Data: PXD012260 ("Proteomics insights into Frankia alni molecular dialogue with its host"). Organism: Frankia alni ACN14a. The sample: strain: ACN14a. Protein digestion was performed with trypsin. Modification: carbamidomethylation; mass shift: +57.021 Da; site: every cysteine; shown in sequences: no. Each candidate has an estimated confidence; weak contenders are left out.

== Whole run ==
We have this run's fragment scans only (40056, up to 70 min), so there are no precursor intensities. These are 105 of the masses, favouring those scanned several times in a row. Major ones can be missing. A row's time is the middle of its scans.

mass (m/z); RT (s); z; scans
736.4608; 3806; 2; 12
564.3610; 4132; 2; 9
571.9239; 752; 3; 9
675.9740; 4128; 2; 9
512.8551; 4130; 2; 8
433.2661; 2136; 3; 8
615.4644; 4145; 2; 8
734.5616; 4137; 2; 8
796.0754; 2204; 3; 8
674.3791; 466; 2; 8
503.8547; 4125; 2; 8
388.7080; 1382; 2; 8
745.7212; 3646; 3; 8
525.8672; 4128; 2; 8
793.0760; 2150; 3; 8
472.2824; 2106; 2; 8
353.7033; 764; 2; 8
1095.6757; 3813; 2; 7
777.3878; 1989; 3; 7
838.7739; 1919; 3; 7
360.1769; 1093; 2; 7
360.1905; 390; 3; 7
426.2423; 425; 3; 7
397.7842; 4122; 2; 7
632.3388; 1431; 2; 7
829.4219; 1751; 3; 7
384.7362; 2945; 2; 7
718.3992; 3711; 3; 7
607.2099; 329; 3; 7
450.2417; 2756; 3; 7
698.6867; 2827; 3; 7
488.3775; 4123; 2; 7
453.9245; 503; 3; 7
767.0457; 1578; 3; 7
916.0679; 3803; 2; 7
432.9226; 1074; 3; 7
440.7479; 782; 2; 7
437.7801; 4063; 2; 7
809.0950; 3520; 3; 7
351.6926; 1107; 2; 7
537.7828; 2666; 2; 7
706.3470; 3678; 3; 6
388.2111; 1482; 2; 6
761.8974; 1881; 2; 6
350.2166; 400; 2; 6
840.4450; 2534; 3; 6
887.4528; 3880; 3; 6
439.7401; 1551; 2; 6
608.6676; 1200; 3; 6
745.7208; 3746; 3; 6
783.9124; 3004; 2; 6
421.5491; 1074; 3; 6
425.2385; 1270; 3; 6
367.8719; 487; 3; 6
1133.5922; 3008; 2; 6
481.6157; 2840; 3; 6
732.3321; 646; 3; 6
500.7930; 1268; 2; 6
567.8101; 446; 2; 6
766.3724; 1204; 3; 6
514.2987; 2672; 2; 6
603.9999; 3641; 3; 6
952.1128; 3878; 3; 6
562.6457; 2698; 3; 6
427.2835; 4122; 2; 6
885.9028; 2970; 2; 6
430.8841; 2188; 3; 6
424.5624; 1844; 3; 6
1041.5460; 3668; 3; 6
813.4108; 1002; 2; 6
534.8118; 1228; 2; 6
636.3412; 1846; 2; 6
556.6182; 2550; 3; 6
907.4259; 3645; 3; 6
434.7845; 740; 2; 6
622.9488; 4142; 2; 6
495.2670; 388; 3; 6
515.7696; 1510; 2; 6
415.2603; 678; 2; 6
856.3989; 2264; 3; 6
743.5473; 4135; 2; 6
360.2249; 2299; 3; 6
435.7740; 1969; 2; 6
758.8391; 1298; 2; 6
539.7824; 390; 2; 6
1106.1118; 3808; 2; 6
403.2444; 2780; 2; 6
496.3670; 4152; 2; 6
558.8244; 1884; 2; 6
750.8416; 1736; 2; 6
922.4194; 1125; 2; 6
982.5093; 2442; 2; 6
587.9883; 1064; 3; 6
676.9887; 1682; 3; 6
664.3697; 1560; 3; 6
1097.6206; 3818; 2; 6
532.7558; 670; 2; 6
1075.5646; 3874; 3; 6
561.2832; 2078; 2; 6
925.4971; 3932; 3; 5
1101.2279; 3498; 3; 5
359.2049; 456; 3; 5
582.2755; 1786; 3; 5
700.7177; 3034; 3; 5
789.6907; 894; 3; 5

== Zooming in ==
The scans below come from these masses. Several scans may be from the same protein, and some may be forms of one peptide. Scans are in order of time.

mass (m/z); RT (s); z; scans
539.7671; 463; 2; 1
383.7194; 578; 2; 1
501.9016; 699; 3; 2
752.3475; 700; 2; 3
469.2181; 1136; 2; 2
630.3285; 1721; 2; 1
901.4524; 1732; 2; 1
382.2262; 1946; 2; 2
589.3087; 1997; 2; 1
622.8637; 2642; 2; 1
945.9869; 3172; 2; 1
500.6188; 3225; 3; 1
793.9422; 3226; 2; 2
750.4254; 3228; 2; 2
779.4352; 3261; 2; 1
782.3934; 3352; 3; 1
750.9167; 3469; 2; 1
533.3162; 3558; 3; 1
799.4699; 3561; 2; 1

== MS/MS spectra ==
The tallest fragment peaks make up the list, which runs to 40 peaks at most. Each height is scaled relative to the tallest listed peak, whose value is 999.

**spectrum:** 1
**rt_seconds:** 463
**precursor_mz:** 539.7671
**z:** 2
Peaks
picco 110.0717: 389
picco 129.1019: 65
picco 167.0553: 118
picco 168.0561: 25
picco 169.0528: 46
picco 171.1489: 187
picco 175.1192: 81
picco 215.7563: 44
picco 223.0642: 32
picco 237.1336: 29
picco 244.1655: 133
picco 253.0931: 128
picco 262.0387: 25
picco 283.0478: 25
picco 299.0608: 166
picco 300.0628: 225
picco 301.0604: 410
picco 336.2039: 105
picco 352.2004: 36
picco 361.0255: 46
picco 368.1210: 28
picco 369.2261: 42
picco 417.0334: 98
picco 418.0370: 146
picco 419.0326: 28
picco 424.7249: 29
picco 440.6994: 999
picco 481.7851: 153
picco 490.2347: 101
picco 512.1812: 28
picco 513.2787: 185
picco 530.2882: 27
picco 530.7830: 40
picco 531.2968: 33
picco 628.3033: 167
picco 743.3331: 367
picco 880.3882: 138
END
Fragment assignments: 175.1192: y1, 369.2261: y3, 513.2787: y5, 628.3033: y6, 743.3331: y7, 880.3882: y8, 440.6994: y8^2, 490.2347: y9^2, 336.2039: b3, 352.2004: y3-NH3, 171.1489: a2, 237.1336: internal VH, 253.0931: internal HD, 368.1210: internal HDD, 110.0717: immonium H
Proposed peptides:
1) VVHDDGSPPR	confident
Protein: Uncharacterized protein (FRAAL4190, Q0RI40)

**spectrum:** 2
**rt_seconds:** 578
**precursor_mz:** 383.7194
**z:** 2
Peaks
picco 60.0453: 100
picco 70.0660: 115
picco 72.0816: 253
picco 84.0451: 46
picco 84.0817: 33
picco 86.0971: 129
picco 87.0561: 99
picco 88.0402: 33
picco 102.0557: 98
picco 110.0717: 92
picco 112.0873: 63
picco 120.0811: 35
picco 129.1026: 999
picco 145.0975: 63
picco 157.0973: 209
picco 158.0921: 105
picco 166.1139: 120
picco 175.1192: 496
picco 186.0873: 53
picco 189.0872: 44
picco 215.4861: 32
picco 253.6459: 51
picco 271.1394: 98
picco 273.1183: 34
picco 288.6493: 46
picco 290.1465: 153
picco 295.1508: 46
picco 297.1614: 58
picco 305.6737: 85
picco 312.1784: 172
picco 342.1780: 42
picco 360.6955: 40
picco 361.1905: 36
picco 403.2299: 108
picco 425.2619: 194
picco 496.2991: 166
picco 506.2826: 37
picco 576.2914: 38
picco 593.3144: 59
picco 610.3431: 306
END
Fragment assignments: 175.1192: y1, 312.1784: y2, 425.2619: y3, 496.2991: y4, 610.3431: y5, 305.6737: y5^2, 157.0973: b2, 271.1394: b3, 342.1780: b4, 158.0921: y1-NH3, 295.1508: y2-NH3, 593.3144: y5-NH3, 297.1614: y5-NH3^2, 129.1026: a2, 186.0873: internal NA, 72.0816: immonium V, 86.0971: immonium L/I, 87.0561: immonium N, 110.0717: immonium H, 112.0873: immonium R-NH3
Proposed peptides:
1) GVNAIHR	confident
Protein: Succinyl-diaminopimelate desuccinylase (dapE-like, Q0RGT7)

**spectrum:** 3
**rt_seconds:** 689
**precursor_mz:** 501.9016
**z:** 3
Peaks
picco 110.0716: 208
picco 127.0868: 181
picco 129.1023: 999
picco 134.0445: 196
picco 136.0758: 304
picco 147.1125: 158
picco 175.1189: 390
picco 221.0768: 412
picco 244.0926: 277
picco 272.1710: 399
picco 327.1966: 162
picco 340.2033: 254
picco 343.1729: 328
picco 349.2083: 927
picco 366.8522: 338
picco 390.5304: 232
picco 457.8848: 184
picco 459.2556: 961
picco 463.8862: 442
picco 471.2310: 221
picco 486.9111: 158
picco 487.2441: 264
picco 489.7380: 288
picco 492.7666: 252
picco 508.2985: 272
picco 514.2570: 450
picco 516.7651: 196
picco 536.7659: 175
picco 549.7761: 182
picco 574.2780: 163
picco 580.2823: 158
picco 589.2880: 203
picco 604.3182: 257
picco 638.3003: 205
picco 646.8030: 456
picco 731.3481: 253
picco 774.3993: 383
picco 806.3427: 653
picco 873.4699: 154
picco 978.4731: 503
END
Fragment assignments: 134.0445: y1, 221.0768: y2, 978.4731: y9, 489.7380: y9^2, 589.2880: y12^2, 646.8030: y13^2, 463.8862: y14^3, 580.2823: y12-H2O^2, 110.0716: immonium H
Proposed peptides:
1) GGPN(+0.98)GAAPQRPHAASD	likely
Protein: Band 7 domain-containing protein (FRAAL2120, Q0RNW7), if the peptide is right

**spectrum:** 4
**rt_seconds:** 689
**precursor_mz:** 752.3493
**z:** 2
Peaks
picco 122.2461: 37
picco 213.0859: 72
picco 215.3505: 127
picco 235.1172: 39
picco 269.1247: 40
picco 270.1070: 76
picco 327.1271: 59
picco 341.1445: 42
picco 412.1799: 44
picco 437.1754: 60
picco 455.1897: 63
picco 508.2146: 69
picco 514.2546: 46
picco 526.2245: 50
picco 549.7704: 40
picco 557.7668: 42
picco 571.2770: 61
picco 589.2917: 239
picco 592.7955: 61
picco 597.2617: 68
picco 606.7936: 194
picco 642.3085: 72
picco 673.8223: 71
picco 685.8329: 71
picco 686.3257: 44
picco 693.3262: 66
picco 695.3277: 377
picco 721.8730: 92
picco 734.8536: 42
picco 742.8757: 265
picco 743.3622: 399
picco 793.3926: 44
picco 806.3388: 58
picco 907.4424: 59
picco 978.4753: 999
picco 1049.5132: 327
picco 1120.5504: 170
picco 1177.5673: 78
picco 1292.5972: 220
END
Fragment assignments: 597.2617: y6, 978.4753: y9, 1049.5132: y10, 1120.5504: y11, 1177.5673: y12, 589.2917: y12^2, 1292.5972: y13, 695.3277: y14^2, 327.1271: b4, 455.1897: b6, 526.2245: b7, 907.4424: b10, 571.2770: b12^2, 606.7936: b13^2, 642.3085: b14^2, 685.8329: b15^2, 686.3257: y14-H2O^2, 437.1754: b6-H2O, 508.2146: b7-H2O, 213.0859: internal PN(+0.98), 235.1172: internal PH, 270.1070: internal GPN(+0.98), 341.1445: internal PN(+0.98)GA, 412.1799: internal PN(+0.98)GAA
Proposed peptides:
1) GGPN(+0.98)GAAPQRPHAASD	confident
Protein: Band 7 domain-containing protein (FRAAL2120, Q0RNW7)

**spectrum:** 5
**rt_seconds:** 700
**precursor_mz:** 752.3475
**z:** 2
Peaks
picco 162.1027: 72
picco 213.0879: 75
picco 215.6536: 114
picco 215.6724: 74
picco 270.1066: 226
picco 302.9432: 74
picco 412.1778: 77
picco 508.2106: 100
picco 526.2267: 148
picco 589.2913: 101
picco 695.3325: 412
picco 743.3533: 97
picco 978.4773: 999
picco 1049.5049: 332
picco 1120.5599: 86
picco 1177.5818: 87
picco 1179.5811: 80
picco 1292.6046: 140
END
Same precursor as scan 4 and at about the same time. Recurring here: scan 4's b7, y9, y10, y11, y12, y12^2, y13 and y14^2.
Fragment assignments: 978.4773: y9, 1049.5049: y10, 1120.5599: y11, 1177.5818: y12, 589.2913: y12^2, 1292.6046: y13, 695.3325: y14^2, 526.2267: b7, 508.2106: b7-H2O, 743.3533: precursor-H2O^2, 213.0879: internal PN(+0.98)
Proposed peptides:
1) GGPN(+0.98)GAAPQRPHAASD	probable
Protein: Band 7 domain-containing protein (FRAAL2120, Q0RNW7)

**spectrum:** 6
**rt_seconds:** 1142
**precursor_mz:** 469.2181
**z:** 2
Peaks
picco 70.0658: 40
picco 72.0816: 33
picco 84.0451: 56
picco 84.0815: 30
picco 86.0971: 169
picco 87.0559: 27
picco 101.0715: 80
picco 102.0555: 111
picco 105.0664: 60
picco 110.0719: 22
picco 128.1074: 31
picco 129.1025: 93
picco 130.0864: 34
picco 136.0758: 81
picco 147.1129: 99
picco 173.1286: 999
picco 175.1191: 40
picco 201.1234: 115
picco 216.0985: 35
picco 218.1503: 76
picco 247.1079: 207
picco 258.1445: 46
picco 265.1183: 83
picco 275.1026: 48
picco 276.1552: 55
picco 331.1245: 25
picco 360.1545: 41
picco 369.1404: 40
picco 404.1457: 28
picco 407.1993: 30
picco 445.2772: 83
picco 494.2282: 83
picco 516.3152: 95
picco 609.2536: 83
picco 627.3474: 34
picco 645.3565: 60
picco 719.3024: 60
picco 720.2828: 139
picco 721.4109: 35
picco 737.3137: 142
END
Fragment assignments: 147.1129: y1, 276.1552: y2, 407.1993: y3, 494.2282: y4, 609.2536: y5, 737.3137: y6, 201.1234: b2, 129.1025: y1-H2O, 130.0864: y1-NH3, 258.1445: y2-H2O, 719.3024: y6-H2O, 720.2828: y6-NH3, 360.1545: y6-H2O^2, 173.1286: a2, 331.1245: internal QDS, 84.0451: immonium E-H2O, 84.0815: immonium K-NH3, 86.0971: immonium L/I, 101.0715: immonium Q, 102.0555: immonium E
Proposed peptides:
1) SIQDSMEK	confident
Protein: Band 7 domain-containing protein (FRAAL2120, Q0RNW7)

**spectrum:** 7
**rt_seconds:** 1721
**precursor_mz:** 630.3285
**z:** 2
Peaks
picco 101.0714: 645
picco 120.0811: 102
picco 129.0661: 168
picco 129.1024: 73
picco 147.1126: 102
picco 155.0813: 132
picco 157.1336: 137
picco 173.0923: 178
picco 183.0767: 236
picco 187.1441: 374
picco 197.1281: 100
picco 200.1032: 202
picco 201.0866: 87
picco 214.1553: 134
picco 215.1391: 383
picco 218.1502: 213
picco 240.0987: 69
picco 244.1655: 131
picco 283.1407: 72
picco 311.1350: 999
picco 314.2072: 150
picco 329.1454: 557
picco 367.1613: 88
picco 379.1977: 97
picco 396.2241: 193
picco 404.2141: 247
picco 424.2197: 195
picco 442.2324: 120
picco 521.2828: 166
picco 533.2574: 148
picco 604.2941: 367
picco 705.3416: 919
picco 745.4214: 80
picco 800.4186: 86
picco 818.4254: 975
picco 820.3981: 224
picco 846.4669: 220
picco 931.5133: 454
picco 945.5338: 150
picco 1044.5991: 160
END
Fragment assignments: 147.1126: y1, 218.1502: y2, 404.2141: y4, 533.2574: y5, 604.2941: y6, 705.3416: y7, 818.4254: y8, 931.5133: y9, 201.0866: b2, 329.1454: b3, 442.2324: b4, 129.1024: y1-H2O, 800.4186: y8-H2O, 521.2828: y10-H2O^2, 183.0767: b2-H2O, 311.1350: b3-H2O, 424.2197: b4-H2O, 173.0923: a2, 187.1441: internal LT-CO, 197.1281: internal LT-H2O, 200.1032: internal AQ, 215.1391: internal LT, 101.0714: immonium Q
Proposed peptides:
1) EAQILTAEGEAK	confident
Protein: Band 7 domain-containing protein (FRAAL2120, Q0RNW7)

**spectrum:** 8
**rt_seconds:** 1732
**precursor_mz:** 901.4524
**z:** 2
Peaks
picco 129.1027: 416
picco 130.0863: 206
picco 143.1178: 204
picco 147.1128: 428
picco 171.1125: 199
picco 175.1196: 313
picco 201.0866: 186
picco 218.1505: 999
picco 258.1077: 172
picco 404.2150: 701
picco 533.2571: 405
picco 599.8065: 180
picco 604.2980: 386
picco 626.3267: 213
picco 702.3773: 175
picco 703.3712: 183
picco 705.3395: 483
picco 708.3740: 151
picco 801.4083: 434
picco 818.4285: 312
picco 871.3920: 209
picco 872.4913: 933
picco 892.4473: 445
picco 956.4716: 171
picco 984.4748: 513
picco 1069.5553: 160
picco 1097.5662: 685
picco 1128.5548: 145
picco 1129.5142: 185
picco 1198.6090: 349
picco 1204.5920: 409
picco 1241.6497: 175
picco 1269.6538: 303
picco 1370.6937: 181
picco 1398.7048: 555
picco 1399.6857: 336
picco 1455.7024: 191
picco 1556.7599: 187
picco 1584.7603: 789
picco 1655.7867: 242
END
Against scan 7, the neutral mass is about 542.25 Da heavier. Recurring here: scan 7's y1, y2, y4, y5, y6, y7 and y8. Moved by the same mass: scan 7's b3 to 871.3920 (b8 here), b4 to 984.4748 (b9 here).
Fragment assignments: 147.1128: y1, 218.1505: y2, 404.2150: y4, 533.2571: y5, 604.2980: y6, 705.3395: y7, 818.4285: y8, 708.3740: y13^2, 801.4083: y15^2, 201.0866: b2, 258.1077: b3, 871.3920: b8, 984.4748: b9, 1097.5662: b10, 1198.6090: b11, 599.8065: b11^2, 1269.6538: b12, 1398.7048: b13, 1455.7024: b14, 1584.7603: b15, 1655.7867: b16, 129.1027: y1-H2O, 130.0863: y1-NH3, 1241.6497: y12-H2O, 626.3267: b12-H2O^2, 1370.6937: a13, 1556.7599: a15, 892.4473: precursor-H2O^2
Proposed peptides:
1) AEGEREAQILTAEGEAK	confident
Protein: Band 7 domain-containing protein (FRAAL2120, Q0RNW7)

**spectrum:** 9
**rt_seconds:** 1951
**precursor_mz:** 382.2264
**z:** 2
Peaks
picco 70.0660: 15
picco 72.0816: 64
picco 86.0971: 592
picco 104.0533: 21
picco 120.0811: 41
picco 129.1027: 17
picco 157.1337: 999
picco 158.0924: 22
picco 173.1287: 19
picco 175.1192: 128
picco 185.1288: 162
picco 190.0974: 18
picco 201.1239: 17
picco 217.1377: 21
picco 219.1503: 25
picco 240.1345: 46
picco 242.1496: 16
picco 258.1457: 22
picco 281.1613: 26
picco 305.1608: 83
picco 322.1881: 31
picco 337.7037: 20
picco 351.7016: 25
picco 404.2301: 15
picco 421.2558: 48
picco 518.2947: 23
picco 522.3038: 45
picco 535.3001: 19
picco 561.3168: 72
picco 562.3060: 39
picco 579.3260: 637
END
Fragment assignments: 175.1192: y1, 322.1881: y2, 421.2558: y3, 522.3038: y4, 579.3260: y5, 185.1288: b2, 242.1496: b3, 158.0924: y1-NH3, 305.1608: y2-NH3, 404.2301: y3-NH3, 561.3168: y5-H2O, 281.1613: y5-H2O^2, 337.7037: y6-H2O^2, 157.1337: a2, 173.1287: internal TV-CO, 201.1239: internal TV, 240.1345: internal GTV-H2O, 258.1457: internal GTV, 72.0816: immonium V, 86.0971: immonium L/I, 120.0811: immonium F
Proposed peptides:
1) AIGTVFR	confident
Protein: Band 7 domain-containing protein (FRAAL2120, Q0RNW7)

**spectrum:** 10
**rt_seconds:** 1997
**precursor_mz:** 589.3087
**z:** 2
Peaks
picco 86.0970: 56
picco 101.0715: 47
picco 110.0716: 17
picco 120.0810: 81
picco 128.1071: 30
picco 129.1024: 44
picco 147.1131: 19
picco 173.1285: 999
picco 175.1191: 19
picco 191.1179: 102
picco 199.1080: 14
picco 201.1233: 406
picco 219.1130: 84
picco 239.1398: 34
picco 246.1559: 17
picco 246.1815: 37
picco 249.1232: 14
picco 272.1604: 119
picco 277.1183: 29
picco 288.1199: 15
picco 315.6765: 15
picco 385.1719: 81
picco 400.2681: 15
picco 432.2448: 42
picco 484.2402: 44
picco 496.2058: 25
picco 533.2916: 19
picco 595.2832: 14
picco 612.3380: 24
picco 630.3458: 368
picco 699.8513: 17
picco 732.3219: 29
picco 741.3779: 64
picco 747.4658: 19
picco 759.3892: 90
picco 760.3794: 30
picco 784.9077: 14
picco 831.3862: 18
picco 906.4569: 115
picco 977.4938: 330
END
Fragment assignments: 147.1131: y1, 246.1815: y2, 432.2448: y4, 533.2916: y5, 630.3458: y6, 315.6765: y6^2, 759.3892: y7, 906.4569: y8, 977.4938: y9, 201.1233: b2, 272.1604: b3, 129.1024: y1-H2O, 612.3380: y6-H2O, 741.3779: y7-H2O, 173.1285: a2, 191.1179: internal AF-CO, 199.1080: internal PT, 219.1130: internal AF, 249.1232: internal FE-CO, 277.1183: internal FE, 288.1199: internal TGE, 385.1719: internal EPTG, 484.2402: internal PTGEV, 120.0810: immonium F
Proposed peptides:
1) TVAFEPTGEVK	confident
Protein: Branched-chain amino acid ABC transporter (FRAAL0725, Q0RSR2)

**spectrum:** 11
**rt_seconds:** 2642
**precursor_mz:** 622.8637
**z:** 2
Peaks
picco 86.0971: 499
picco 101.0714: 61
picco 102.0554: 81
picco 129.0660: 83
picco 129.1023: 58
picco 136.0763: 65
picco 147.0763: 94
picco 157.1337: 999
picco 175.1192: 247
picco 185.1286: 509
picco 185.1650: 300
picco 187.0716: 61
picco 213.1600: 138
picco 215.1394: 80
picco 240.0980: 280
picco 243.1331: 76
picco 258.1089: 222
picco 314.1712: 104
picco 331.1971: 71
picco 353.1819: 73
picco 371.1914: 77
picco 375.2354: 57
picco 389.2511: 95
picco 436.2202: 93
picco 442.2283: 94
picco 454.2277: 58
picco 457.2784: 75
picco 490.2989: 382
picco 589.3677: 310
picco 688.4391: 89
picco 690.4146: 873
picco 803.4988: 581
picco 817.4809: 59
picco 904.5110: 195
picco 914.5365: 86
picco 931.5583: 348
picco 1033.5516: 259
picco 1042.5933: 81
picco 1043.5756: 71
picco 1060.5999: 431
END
Fragment assignments: 175.1192: y1, 389.2511: y3, 490.2989: y4, 589.3677: y5, 690.4146: y6, 803.4988: y7, 931.5583: y8, 1060.5999: y9, 185.1286: b2, 314.1712: b3, 442.2283: b4, 914.5365: y8-NH3, 457.2784: y8-H2O^2, 1042.5933: y9-H2O, 1043.5756: y9-NH3, 157.1337: a2, 215.1394: internal LT, 240.0980: internal EQ-H2O, 243.1331: internal IE, 258.1089: internal EQ, 353.1819: internal IEQ-H2O, 371.1914: internal IEQ, 86.0971: immonium L/I, 101.0714: immonium Q, 102.0554: immonium E
Proposed peptides:
1) AIEQLTVTTLR	confident
Protein: Band 7 domain-containing protein (FRAAL2120, Q0RNW7)

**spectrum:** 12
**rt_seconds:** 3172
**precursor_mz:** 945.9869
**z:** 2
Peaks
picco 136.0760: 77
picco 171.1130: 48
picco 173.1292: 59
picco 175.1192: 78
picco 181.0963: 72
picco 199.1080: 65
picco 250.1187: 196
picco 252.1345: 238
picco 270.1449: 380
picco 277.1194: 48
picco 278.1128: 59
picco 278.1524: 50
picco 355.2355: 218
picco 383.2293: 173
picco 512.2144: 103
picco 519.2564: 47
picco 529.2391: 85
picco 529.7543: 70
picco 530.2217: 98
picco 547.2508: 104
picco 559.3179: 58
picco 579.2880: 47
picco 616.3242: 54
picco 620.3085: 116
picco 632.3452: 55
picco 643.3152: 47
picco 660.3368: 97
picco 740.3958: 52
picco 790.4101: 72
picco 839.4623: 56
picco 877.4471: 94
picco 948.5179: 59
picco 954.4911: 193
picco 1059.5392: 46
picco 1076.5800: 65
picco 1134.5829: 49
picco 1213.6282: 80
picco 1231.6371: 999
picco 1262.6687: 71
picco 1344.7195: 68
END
Fragment assignments: 278.1524: y2, 620.3085: y6, 790.4101: y8, 877.4471: y9, 1134.5829: y12, 1231.6371: y13, 616.3242: y13^2, 1344.7195: y14, 278.1128: b2, 547.2508: b5, 660.3368: b6, 1059.5392: y11-H2O, 1213.6282: y13-H2O, 529.2391: b5-H2O, 530.2217: b5-NH3, 643.3152: b6-NH3, 250.1187: a2, 519.2564: a5, 632.3452: a6, 171.1130: internal GL, 181.0963: internal PT-H2O, 199.1080: internal PT, 252.1345: internal PTA-H2O, 270.1449: internal PTA, 383.2293: internal PTAI, 136.0760: immonium Y
Proposed peptides:
1) NYPTAIPGTVSGLGAVDMK	probable
Protein: Succinyl-diaminopimelate desuccinylase (dapE-like, Q0RGT7)

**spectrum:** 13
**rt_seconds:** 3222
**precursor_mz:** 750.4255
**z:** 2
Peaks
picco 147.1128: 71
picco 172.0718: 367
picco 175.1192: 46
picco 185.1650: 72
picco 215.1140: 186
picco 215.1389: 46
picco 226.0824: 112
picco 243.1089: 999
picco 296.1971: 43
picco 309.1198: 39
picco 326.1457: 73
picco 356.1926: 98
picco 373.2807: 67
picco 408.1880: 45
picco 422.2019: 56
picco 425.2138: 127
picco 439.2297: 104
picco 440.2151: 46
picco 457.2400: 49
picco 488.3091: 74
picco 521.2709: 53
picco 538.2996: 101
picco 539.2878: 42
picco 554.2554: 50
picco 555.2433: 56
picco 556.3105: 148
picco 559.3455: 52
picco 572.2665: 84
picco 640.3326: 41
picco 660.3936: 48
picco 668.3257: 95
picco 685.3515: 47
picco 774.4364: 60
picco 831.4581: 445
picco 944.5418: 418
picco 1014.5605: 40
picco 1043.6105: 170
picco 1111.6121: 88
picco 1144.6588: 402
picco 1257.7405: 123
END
Fragment assignments: 147.1128: y1, 373.2807: y3, 488.3091: y4, 559.3455: y5, 660.3936: y6, 774.4364: y7, 831.4581: y8, 944.5418: y9, 1043.6105: y10, 1144.6588: y11, 1257.7405: y12, 172.0718: b2, 243.1089: b3, 356.1926: b4, 457.2400: b5, 556.3105: b6, 226.0824: b3-NH3, 439.2297: b5-H2O, 440.2151: b5-NH3, 538.2996: b6-H2O, 539.2878: b6-NH3, 215.1140: a3, 215.1389: internal IT
Proposed peptides:
1) NGAITVLGNTADLIK	confident
Protein: Branched-chain amino acid ABC transporter (FRAAL0725, Q0RSR2)

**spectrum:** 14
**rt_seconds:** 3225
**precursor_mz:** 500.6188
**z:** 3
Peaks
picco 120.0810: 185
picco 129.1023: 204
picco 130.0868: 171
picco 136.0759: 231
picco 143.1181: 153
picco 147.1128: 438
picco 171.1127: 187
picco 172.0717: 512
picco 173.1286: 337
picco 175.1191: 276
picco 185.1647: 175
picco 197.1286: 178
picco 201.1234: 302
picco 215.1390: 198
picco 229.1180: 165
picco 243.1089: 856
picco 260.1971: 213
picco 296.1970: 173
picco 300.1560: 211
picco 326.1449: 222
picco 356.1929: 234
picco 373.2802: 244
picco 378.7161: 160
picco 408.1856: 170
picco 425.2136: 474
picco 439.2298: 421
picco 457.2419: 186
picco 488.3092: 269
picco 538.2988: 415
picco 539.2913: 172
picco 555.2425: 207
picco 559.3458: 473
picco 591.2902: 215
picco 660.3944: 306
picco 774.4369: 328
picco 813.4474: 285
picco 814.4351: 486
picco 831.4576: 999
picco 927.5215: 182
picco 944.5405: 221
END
Same neutral mass as scan 13, at another charge and at about the same time. The peaks in common include scan 13's y1, y3, y4, y5, y6, y7, y8 and y9.
Fragment assignments: 147.1128: y1, 260.1971: y2, 373.2802: y3, 488.3092: y4, 559.3458: y5, 660.3944: y6, 774.4369: y7, 831.4576: y8, 944.5405: y9, 172.0717: b2, 243.1089: b3, 356.1929: b4, 457.2419: b5, 129.1023: y1-H2O, 130.0868: y1-NH3, 378.7161: y7-H2O^2, 813.4474: y8-H2O, 814.4351: y8-NH3, 927.5215: y9-NH3, 439.2298: b5-H2O, 538.2988: b6-H2O, 143.1181: internal LG-CO, 171.1127: internal LG, 173.1286: internal TV-CO, 197.1286: internal IT-H2O, 201.1234: internal TV, 215.1390: internal IT, 229.1180: internal DL, 300.1560: internal ADL
Proposed peptides:
1) NGAITVLGNTADLIK	confident
Protein: Branched-chain amino acid ABC transporter (FRAAL0725, Q0RSR2)

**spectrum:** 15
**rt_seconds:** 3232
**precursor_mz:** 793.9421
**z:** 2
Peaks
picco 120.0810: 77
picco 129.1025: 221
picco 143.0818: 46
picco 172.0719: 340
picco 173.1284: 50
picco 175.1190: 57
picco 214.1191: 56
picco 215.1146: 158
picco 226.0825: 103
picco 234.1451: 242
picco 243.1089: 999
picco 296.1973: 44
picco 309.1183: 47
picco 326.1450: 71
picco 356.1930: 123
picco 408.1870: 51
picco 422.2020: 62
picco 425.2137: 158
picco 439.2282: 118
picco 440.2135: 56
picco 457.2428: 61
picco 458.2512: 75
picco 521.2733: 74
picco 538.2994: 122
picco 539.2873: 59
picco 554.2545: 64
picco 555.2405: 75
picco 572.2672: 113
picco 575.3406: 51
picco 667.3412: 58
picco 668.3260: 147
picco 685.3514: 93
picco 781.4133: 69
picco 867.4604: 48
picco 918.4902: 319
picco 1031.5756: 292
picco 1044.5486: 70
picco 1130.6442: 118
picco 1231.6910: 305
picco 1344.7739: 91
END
Compared with scan 13, this peptide measures about 87.03 Da heavier. The peaks in common include that scan's b2, b3, b4 and b5. Shifted by that mass: scan 13's y1 to 234.1451 (y2 here), y4 to 575.3406 (y5 here), y8 to 918.4902 (y9 here), y9 to 1031.5756 (y10 here), y10 to 1130.6442 (y11 here).
Fragment assignments: 234.1451: y2, 575.3406: y5, 918.4902: y9, 1031.5756: y10, 1130.6442: y11, 1231.6910: y12, 1344.7739: y13, 172.0719: b2, 243.1089: b3, 356.1930: b4, 457.2428: b5, 226.0825: b3-NH3, 439.2282: b5-H2O, 440.2135: b5-NH3, 538.2994: b6-H2O, 539.2873: b6-NH3, 215.1146: a3
Proposed peptides:
1) NGAITVLGNTADLIKS	confident
Protein: Branched-chain amino acid ABC transporter (FRAAL0725, Q0RSR2)

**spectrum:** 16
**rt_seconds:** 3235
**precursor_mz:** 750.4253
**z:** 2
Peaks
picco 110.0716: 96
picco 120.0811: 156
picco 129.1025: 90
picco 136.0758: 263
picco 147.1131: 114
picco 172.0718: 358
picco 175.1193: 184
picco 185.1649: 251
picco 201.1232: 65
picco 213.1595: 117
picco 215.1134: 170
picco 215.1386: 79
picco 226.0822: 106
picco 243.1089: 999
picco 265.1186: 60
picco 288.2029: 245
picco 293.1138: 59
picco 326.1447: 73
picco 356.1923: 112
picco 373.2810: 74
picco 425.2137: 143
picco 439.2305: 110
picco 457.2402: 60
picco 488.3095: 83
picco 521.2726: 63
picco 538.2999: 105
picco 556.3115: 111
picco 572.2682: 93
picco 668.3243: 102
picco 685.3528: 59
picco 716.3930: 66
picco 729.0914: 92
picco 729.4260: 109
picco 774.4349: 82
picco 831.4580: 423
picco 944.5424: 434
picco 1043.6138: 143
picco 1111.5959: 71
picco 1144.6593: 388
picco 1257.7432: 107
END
Same precursor as scan 13 and at about the same time. Recurring here: scan 13's y3, y4, y7, y8, y9, y10, y11 and y12.
Fragment assignments: 147.1131: y1, 373.2810: y3, 488.3095: y4, 774.4349: y7, 831.4580: y8, 944.5424: y9, 1043.6138: y10, 1144.6593: y11, 1257.7432: y12, 172.0718: b2, 243.1089: b3, 356.1923: b4, 457.2402: b5, 556.3115: b6, 129.1025: y1-H2O, 226.0822: b3-NH3, 439.2305: b5-H2O, 538.2999: b6-H2O, 215.1134: a3, 185.1649: internal VL-CO, 201.1232: internal TV, 213.1595: internal VL, 215.1386: internal IT
Proposed peptides:
1) NGAITVLGNTADLIK	confident
Protein: Branched-chain amino acid ABC transporter (FRAAL0725, Q0RSR2)

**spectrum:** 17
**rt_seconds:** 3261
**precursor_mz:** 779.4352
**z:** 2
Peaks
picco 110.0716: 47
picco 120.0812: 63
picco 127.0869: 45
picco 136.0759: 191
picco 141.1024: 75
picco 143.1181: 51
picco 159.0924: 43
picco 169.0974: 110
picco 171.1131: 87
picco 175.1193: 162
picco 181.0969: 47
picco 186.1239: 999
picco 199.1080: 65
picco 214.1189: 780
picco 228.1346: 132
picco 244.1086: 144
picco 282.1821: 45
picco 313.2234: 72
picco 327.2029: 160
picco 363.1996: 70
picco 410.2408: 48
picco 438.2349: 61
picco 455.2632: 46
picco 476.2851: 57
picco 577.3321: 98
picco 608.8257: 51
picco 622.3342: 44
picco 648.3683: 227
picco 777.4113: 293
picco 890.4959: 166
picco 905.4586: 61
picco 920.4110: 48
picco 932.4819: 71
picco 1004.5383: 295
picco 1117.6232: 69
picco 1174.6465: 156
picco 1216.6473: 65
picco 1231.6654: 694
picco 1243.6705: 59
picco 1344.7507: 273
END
Fragment assignments: 175.1193: y1, 363.1996: y3, 476.2851: y4, 577.3321: y5, 648.3683: y6, 777.4113: y7, 890.4959: y8, 1004.5383: y9, 1117.6232: y10, 1174.6465: y11, 1231.6654: y12, 1344.7507: y13, 214.1189: b2, 327.2029: b3, 186.1239: a2, 143.1181: internal IG-CO, 171.1131: internal IG, 228.1346: internal LN
Proposed peptides:
1) NVIGGLNLEATLTSR	confident
Protein: Band 7 domain-containing protein (FRAAL2120, Q0RNW7)

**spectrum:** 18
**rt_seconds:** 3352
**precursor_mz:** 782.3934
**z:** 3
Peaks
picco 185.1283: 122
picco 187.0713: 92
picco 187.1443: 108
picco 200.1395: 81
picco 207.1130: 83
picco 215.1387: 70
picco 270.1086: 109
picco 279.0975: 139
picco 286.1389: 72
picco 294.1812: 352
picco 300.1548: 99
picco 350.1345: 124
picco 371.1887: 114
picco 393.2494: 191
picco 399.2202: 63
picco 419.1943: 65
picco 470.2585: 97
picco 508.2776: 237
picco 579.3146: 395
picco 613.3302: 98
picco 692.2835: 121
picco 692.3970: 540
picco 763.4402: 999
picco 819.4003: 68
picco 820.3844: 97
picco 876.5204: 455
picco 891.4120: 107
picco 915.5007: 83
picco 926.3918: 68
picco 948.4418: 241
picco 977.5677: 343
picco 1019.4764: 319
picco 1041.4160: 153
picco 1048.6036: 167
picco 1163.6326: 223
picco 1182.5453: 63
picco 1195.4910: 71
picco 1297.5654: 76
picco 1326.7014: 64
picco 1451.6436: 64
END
Fragment assignments: 294.1812: y2, 393.2494: y3, 508.2776: y4, 579.3146: y5, 692.3970: y6, 763.4402: y7, 876.5204: y8, 977.5677: y9, 1048.6036: y10, 1163.6326: y11, 1326.7014: y12, 819.4003: b9, 948.4418: b10, 1019.4764: b11, 1182.5453: b12, 1297.5654: b13, 1451.6436: b15-H2O, 185.1283: internal LA, 187.0713: internal GE, 187.1443: internal TL-CO, 200.1395: internal AK, 215.1387: internal TL, 279.0975: internal YD, 286.1389: internal ADV, 300.1548: internal LAD, 350.1345: internal AYD, 419.1943: internal PGTY
Proposed peptides:
1) GAKPGTYSGEAYDATLALADVFK	confident
Protein: Branched-chain amino acid ABC transporter (FRAAL0725, Q0RSR2)

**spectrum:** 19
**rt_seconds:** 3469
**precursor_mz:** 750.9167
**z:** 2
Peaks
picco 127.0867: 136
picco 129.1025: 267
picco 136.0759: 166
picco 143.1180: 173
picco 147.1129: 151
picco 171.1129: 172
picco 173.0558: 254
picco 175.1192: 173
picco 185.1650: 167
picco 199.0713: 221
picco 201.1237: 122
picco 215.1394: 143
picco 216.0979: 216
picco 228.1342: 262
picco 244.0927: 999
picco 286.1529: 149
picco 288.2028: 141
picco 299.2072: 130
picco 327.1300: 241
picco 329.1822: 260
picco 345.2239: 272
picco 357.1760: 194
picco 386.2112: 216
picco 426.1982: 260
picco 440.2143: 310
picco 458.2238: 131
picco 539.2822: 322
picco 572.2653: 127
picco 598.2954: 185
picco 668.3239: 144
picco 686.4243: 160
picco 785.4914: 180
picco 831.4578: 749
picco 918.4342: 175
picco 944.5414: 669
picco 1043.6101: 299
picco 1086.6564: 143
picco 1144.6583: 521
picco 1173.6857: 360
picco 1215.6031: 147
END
Against scan 13, the neutral mass is about 0.98 Da heavier. Shared peaks include that scan's y1, y8, y9, y10 and y11. Shifted by that mass: that scan's b2 to 173.0558, b3 to 244.0927, b4 to 357.1760, b5 to 458.2238.
Fragment assignments: 147.1129: y1, 831.4578: y8, 944.5414: y9, 1043.6101: y10, 1144.6583: y11, 173.0558: b2, 244.0927: b3, 357.1760: b4, 458.2238: b5, 129.1025: y1-H2O, 440.2143: b5-H2O, 539.2822: b6-H2O, 216.0979: a3, 329.1822: a4, 143.1180: internal LG-CO, 171.1129: internal LG, 201.1237: internal TV, 215.1394: internal IT
Proposed peptides:
1) N(+0.98)GAITVLGNTADLIK	confident
Protein: Branched-chain amino acid ABC transporter (FRAAL0725, Q0RSR2)

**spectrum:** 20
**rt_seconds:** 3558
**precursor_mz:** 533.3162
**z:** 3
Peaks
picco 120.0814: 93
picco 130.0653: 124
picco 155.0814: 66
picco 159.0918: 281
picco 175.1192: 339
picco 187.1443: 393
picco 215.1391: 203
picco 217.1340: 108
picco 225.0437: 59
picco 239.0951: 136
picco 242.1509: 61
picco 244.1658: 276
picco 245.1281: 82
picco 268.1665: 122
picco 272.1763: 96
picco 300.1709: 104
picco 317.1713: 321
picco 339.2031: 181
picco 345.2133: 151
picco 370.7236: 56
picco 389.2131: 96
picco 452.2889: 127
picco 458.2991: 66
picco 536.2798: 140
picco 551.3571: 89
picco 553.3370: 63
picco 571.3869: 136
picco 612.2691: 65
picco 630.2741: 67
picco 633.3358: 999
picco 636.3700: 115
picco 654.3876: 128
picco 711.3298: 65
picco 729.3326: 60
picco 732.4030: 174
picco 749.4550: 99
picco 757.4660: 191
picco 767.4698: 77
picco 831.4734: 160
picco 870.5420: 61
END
Fragment assignments: 175.1192: y1, 389.2131: y3, 536.2798: y4, 633.3358: y5, 317.1713: y5^2, 732.4030: y6, 831.4734: y7, 215.1391: b2, 654.3876: b7, 767.4698: b8, 636.3700: b7-H2O, 749.4550: b8-H2O, 187.1443: a2, 155.0814: internal PG, 217.1340: internal PF-CO, 242.1509: internal GLA, 245.1281: internal PF, 268.1665: internal PGL, 339.2031: internal PGLA, 452.2889: internal PGLAI, 551.3571: internal PGLAIV, 120.0814: immonium F
Proposed peptides:
1) TLTPGLAIVVPFVDR	confident
Protein: Band 7 domain-containing protein (FRAAL2120, Q0RNW7)

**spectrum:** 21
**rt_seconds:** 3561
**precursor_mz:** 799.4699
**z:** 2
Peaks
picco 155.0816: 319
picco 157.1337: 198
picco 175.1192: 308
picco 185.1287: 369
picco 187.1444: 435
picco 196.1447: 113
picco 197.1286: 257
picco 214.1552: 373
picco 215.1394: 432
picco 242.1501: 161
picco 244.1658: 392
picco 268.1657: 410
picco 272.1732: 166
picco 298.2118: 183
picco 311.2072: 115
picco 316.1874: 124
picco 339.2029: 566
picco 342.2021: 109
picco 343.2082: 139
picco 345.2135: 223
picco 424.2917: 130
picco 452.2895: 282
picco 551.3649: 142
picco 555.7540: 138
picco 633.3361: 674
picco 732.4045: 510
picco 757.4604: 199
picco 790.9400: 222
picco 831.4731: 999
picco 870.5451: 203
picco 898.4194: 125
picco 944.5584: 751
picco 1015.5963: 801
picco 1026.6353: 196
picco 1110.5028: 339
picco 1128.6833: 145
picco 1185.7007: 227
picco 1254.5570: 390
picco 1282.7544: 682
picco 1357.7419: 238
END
Same neutral mass as scan 20, at another charge and at about the same time. The peaks in common include that scan's b2, y1, y5, y6 and y7.
Fragment assignments: 175.1192: y1, 633.3361: y5, 732.4045: y6, 831.4731: y7, 944.5584: y8, 1015.5963: y9, 1128.6833: y10, 1185.7007: y11, 1282.7544: y12, 215.1394: b2, 316.1874: b3, 197.1286: b2-H2O, 187.1444: a2, 155.0816: internal PG, 242.1501: internal GLA, 268.1657: internal PGL, 339.2029: internal PGLA, 452.2895: internal PGLAI
Proposed peptides:
1) TLTPGLAIVVPFVDR	confident
Protein: Band 7 domain-containing protein (FRAAL2120, Q0RNW7)
Likely interfering peptide: LAILDVMAEAIGSPDEMSAHAPR/3 at m/z 798.73, with 185.1287: b2, 272.1732: y2, 298.2118: b3, 343.2082: y3, 898.4194: y8, 1110.5028: y10, 1254.5570: y12

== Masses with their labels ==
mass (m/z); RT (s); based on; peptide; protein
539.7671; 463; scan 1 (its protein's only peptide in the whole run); VVHDDGSPPR; Uncharacterized protein (Q0RI40) (rests on one peptide)
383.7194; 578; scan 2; GVNAIHR; dapE-like
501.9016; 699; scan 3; GGPN(+0.98)GAAPQRPHAASD (uncertain); Band 7 domain-containing protein (Q0RNW7), if the peptide is right
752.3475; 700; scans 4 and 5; GGPN(+0.98)GAAPQRPHAASD; Band 7 domain-containing protein (Q0RNW7)
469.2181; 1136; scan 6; SIQDSMEK; Band 7 domain-containing protein (Q0RNW7)
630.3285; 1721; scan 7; EAQILTAEGEAK; Band 7 domain-containing protein (Q0RNW7)
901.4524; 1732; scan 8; AEGEREAQILTAEGEAK; Band 7 domain-containing protein (Q0RNW7)
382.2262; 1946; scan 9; AIGTVFR; Band 7 domain-containing protein (Q0RNW7)
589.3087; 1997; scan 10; TVAFEPTGEVK; Branched-chain amino acid ABC transporter (Q0RSR2)
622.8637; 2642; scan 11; AIEQLTVTTLR; Band 7 domain-containing protein (Q0RNW7)
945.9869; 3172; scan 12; NYPTAIPGTVSGLGAVDMK; dapE-like
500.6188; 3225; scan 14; NGAITVLGNTADLIK; Branched-chain amino acid ABC transporter (Q0RSR2)
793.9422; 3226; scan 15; NGAITVLGNTADLIKS; Branched-chain amino acid ABC transporter (Q0RSR2)
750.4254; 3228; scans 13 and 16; NGAITVLGNTADLIK; Branched-chain amino acid ABC transporter (Q0RSR2)
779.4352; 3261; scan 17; NVIGGLNLEATLTSR; Band 7 domain-containing protein (Q0RNW7)
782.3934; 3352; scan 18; GAKPGTYSGEAYDATLALADVFK; Branched-chain amino acid ABC transporter (Q0RSR2)
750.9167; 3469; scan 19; N(+0.98)GAITVLGNTADLIK; Branched-chain amino acid ABC transporter (Q0RSR2)
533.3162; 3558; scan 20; TLTPGLAIVVPFVDR; Band 7 domain-containing protein (Q0RNW7)
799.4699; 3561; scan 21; TLTPGLAIVVPFVDR; Band 7 domain-containing protein (Q0RNW7)

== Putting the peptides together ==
- Scans 2 and 12: 2 peptides of Succinyl-diaminopimelate desuccinylase (dapE-like, Q0RGT7). These scans cover residues 97-115 and 205-211 of its 394 residues.
- Scans 4, 5, 6, 7, 8, 9, 11, 17, 20 and 21: 8 peptides of Band 7 domain-containing protein (FRAAL2120, Q0RNW7). These scans cover residues 42-56, 109-134, 169-176, 213-236 and 305-320 of its 320 residues. Scan 3 may belong here too.
- Scans 10, 13, 14, 15, 16, 18 and 19: 4 peptides of Branched-chain amino acid ABC transporter (FRAAL0725, Q0RSR2). These scans cover residues 290-312, 338-348 and 359-374 of its 374 residues.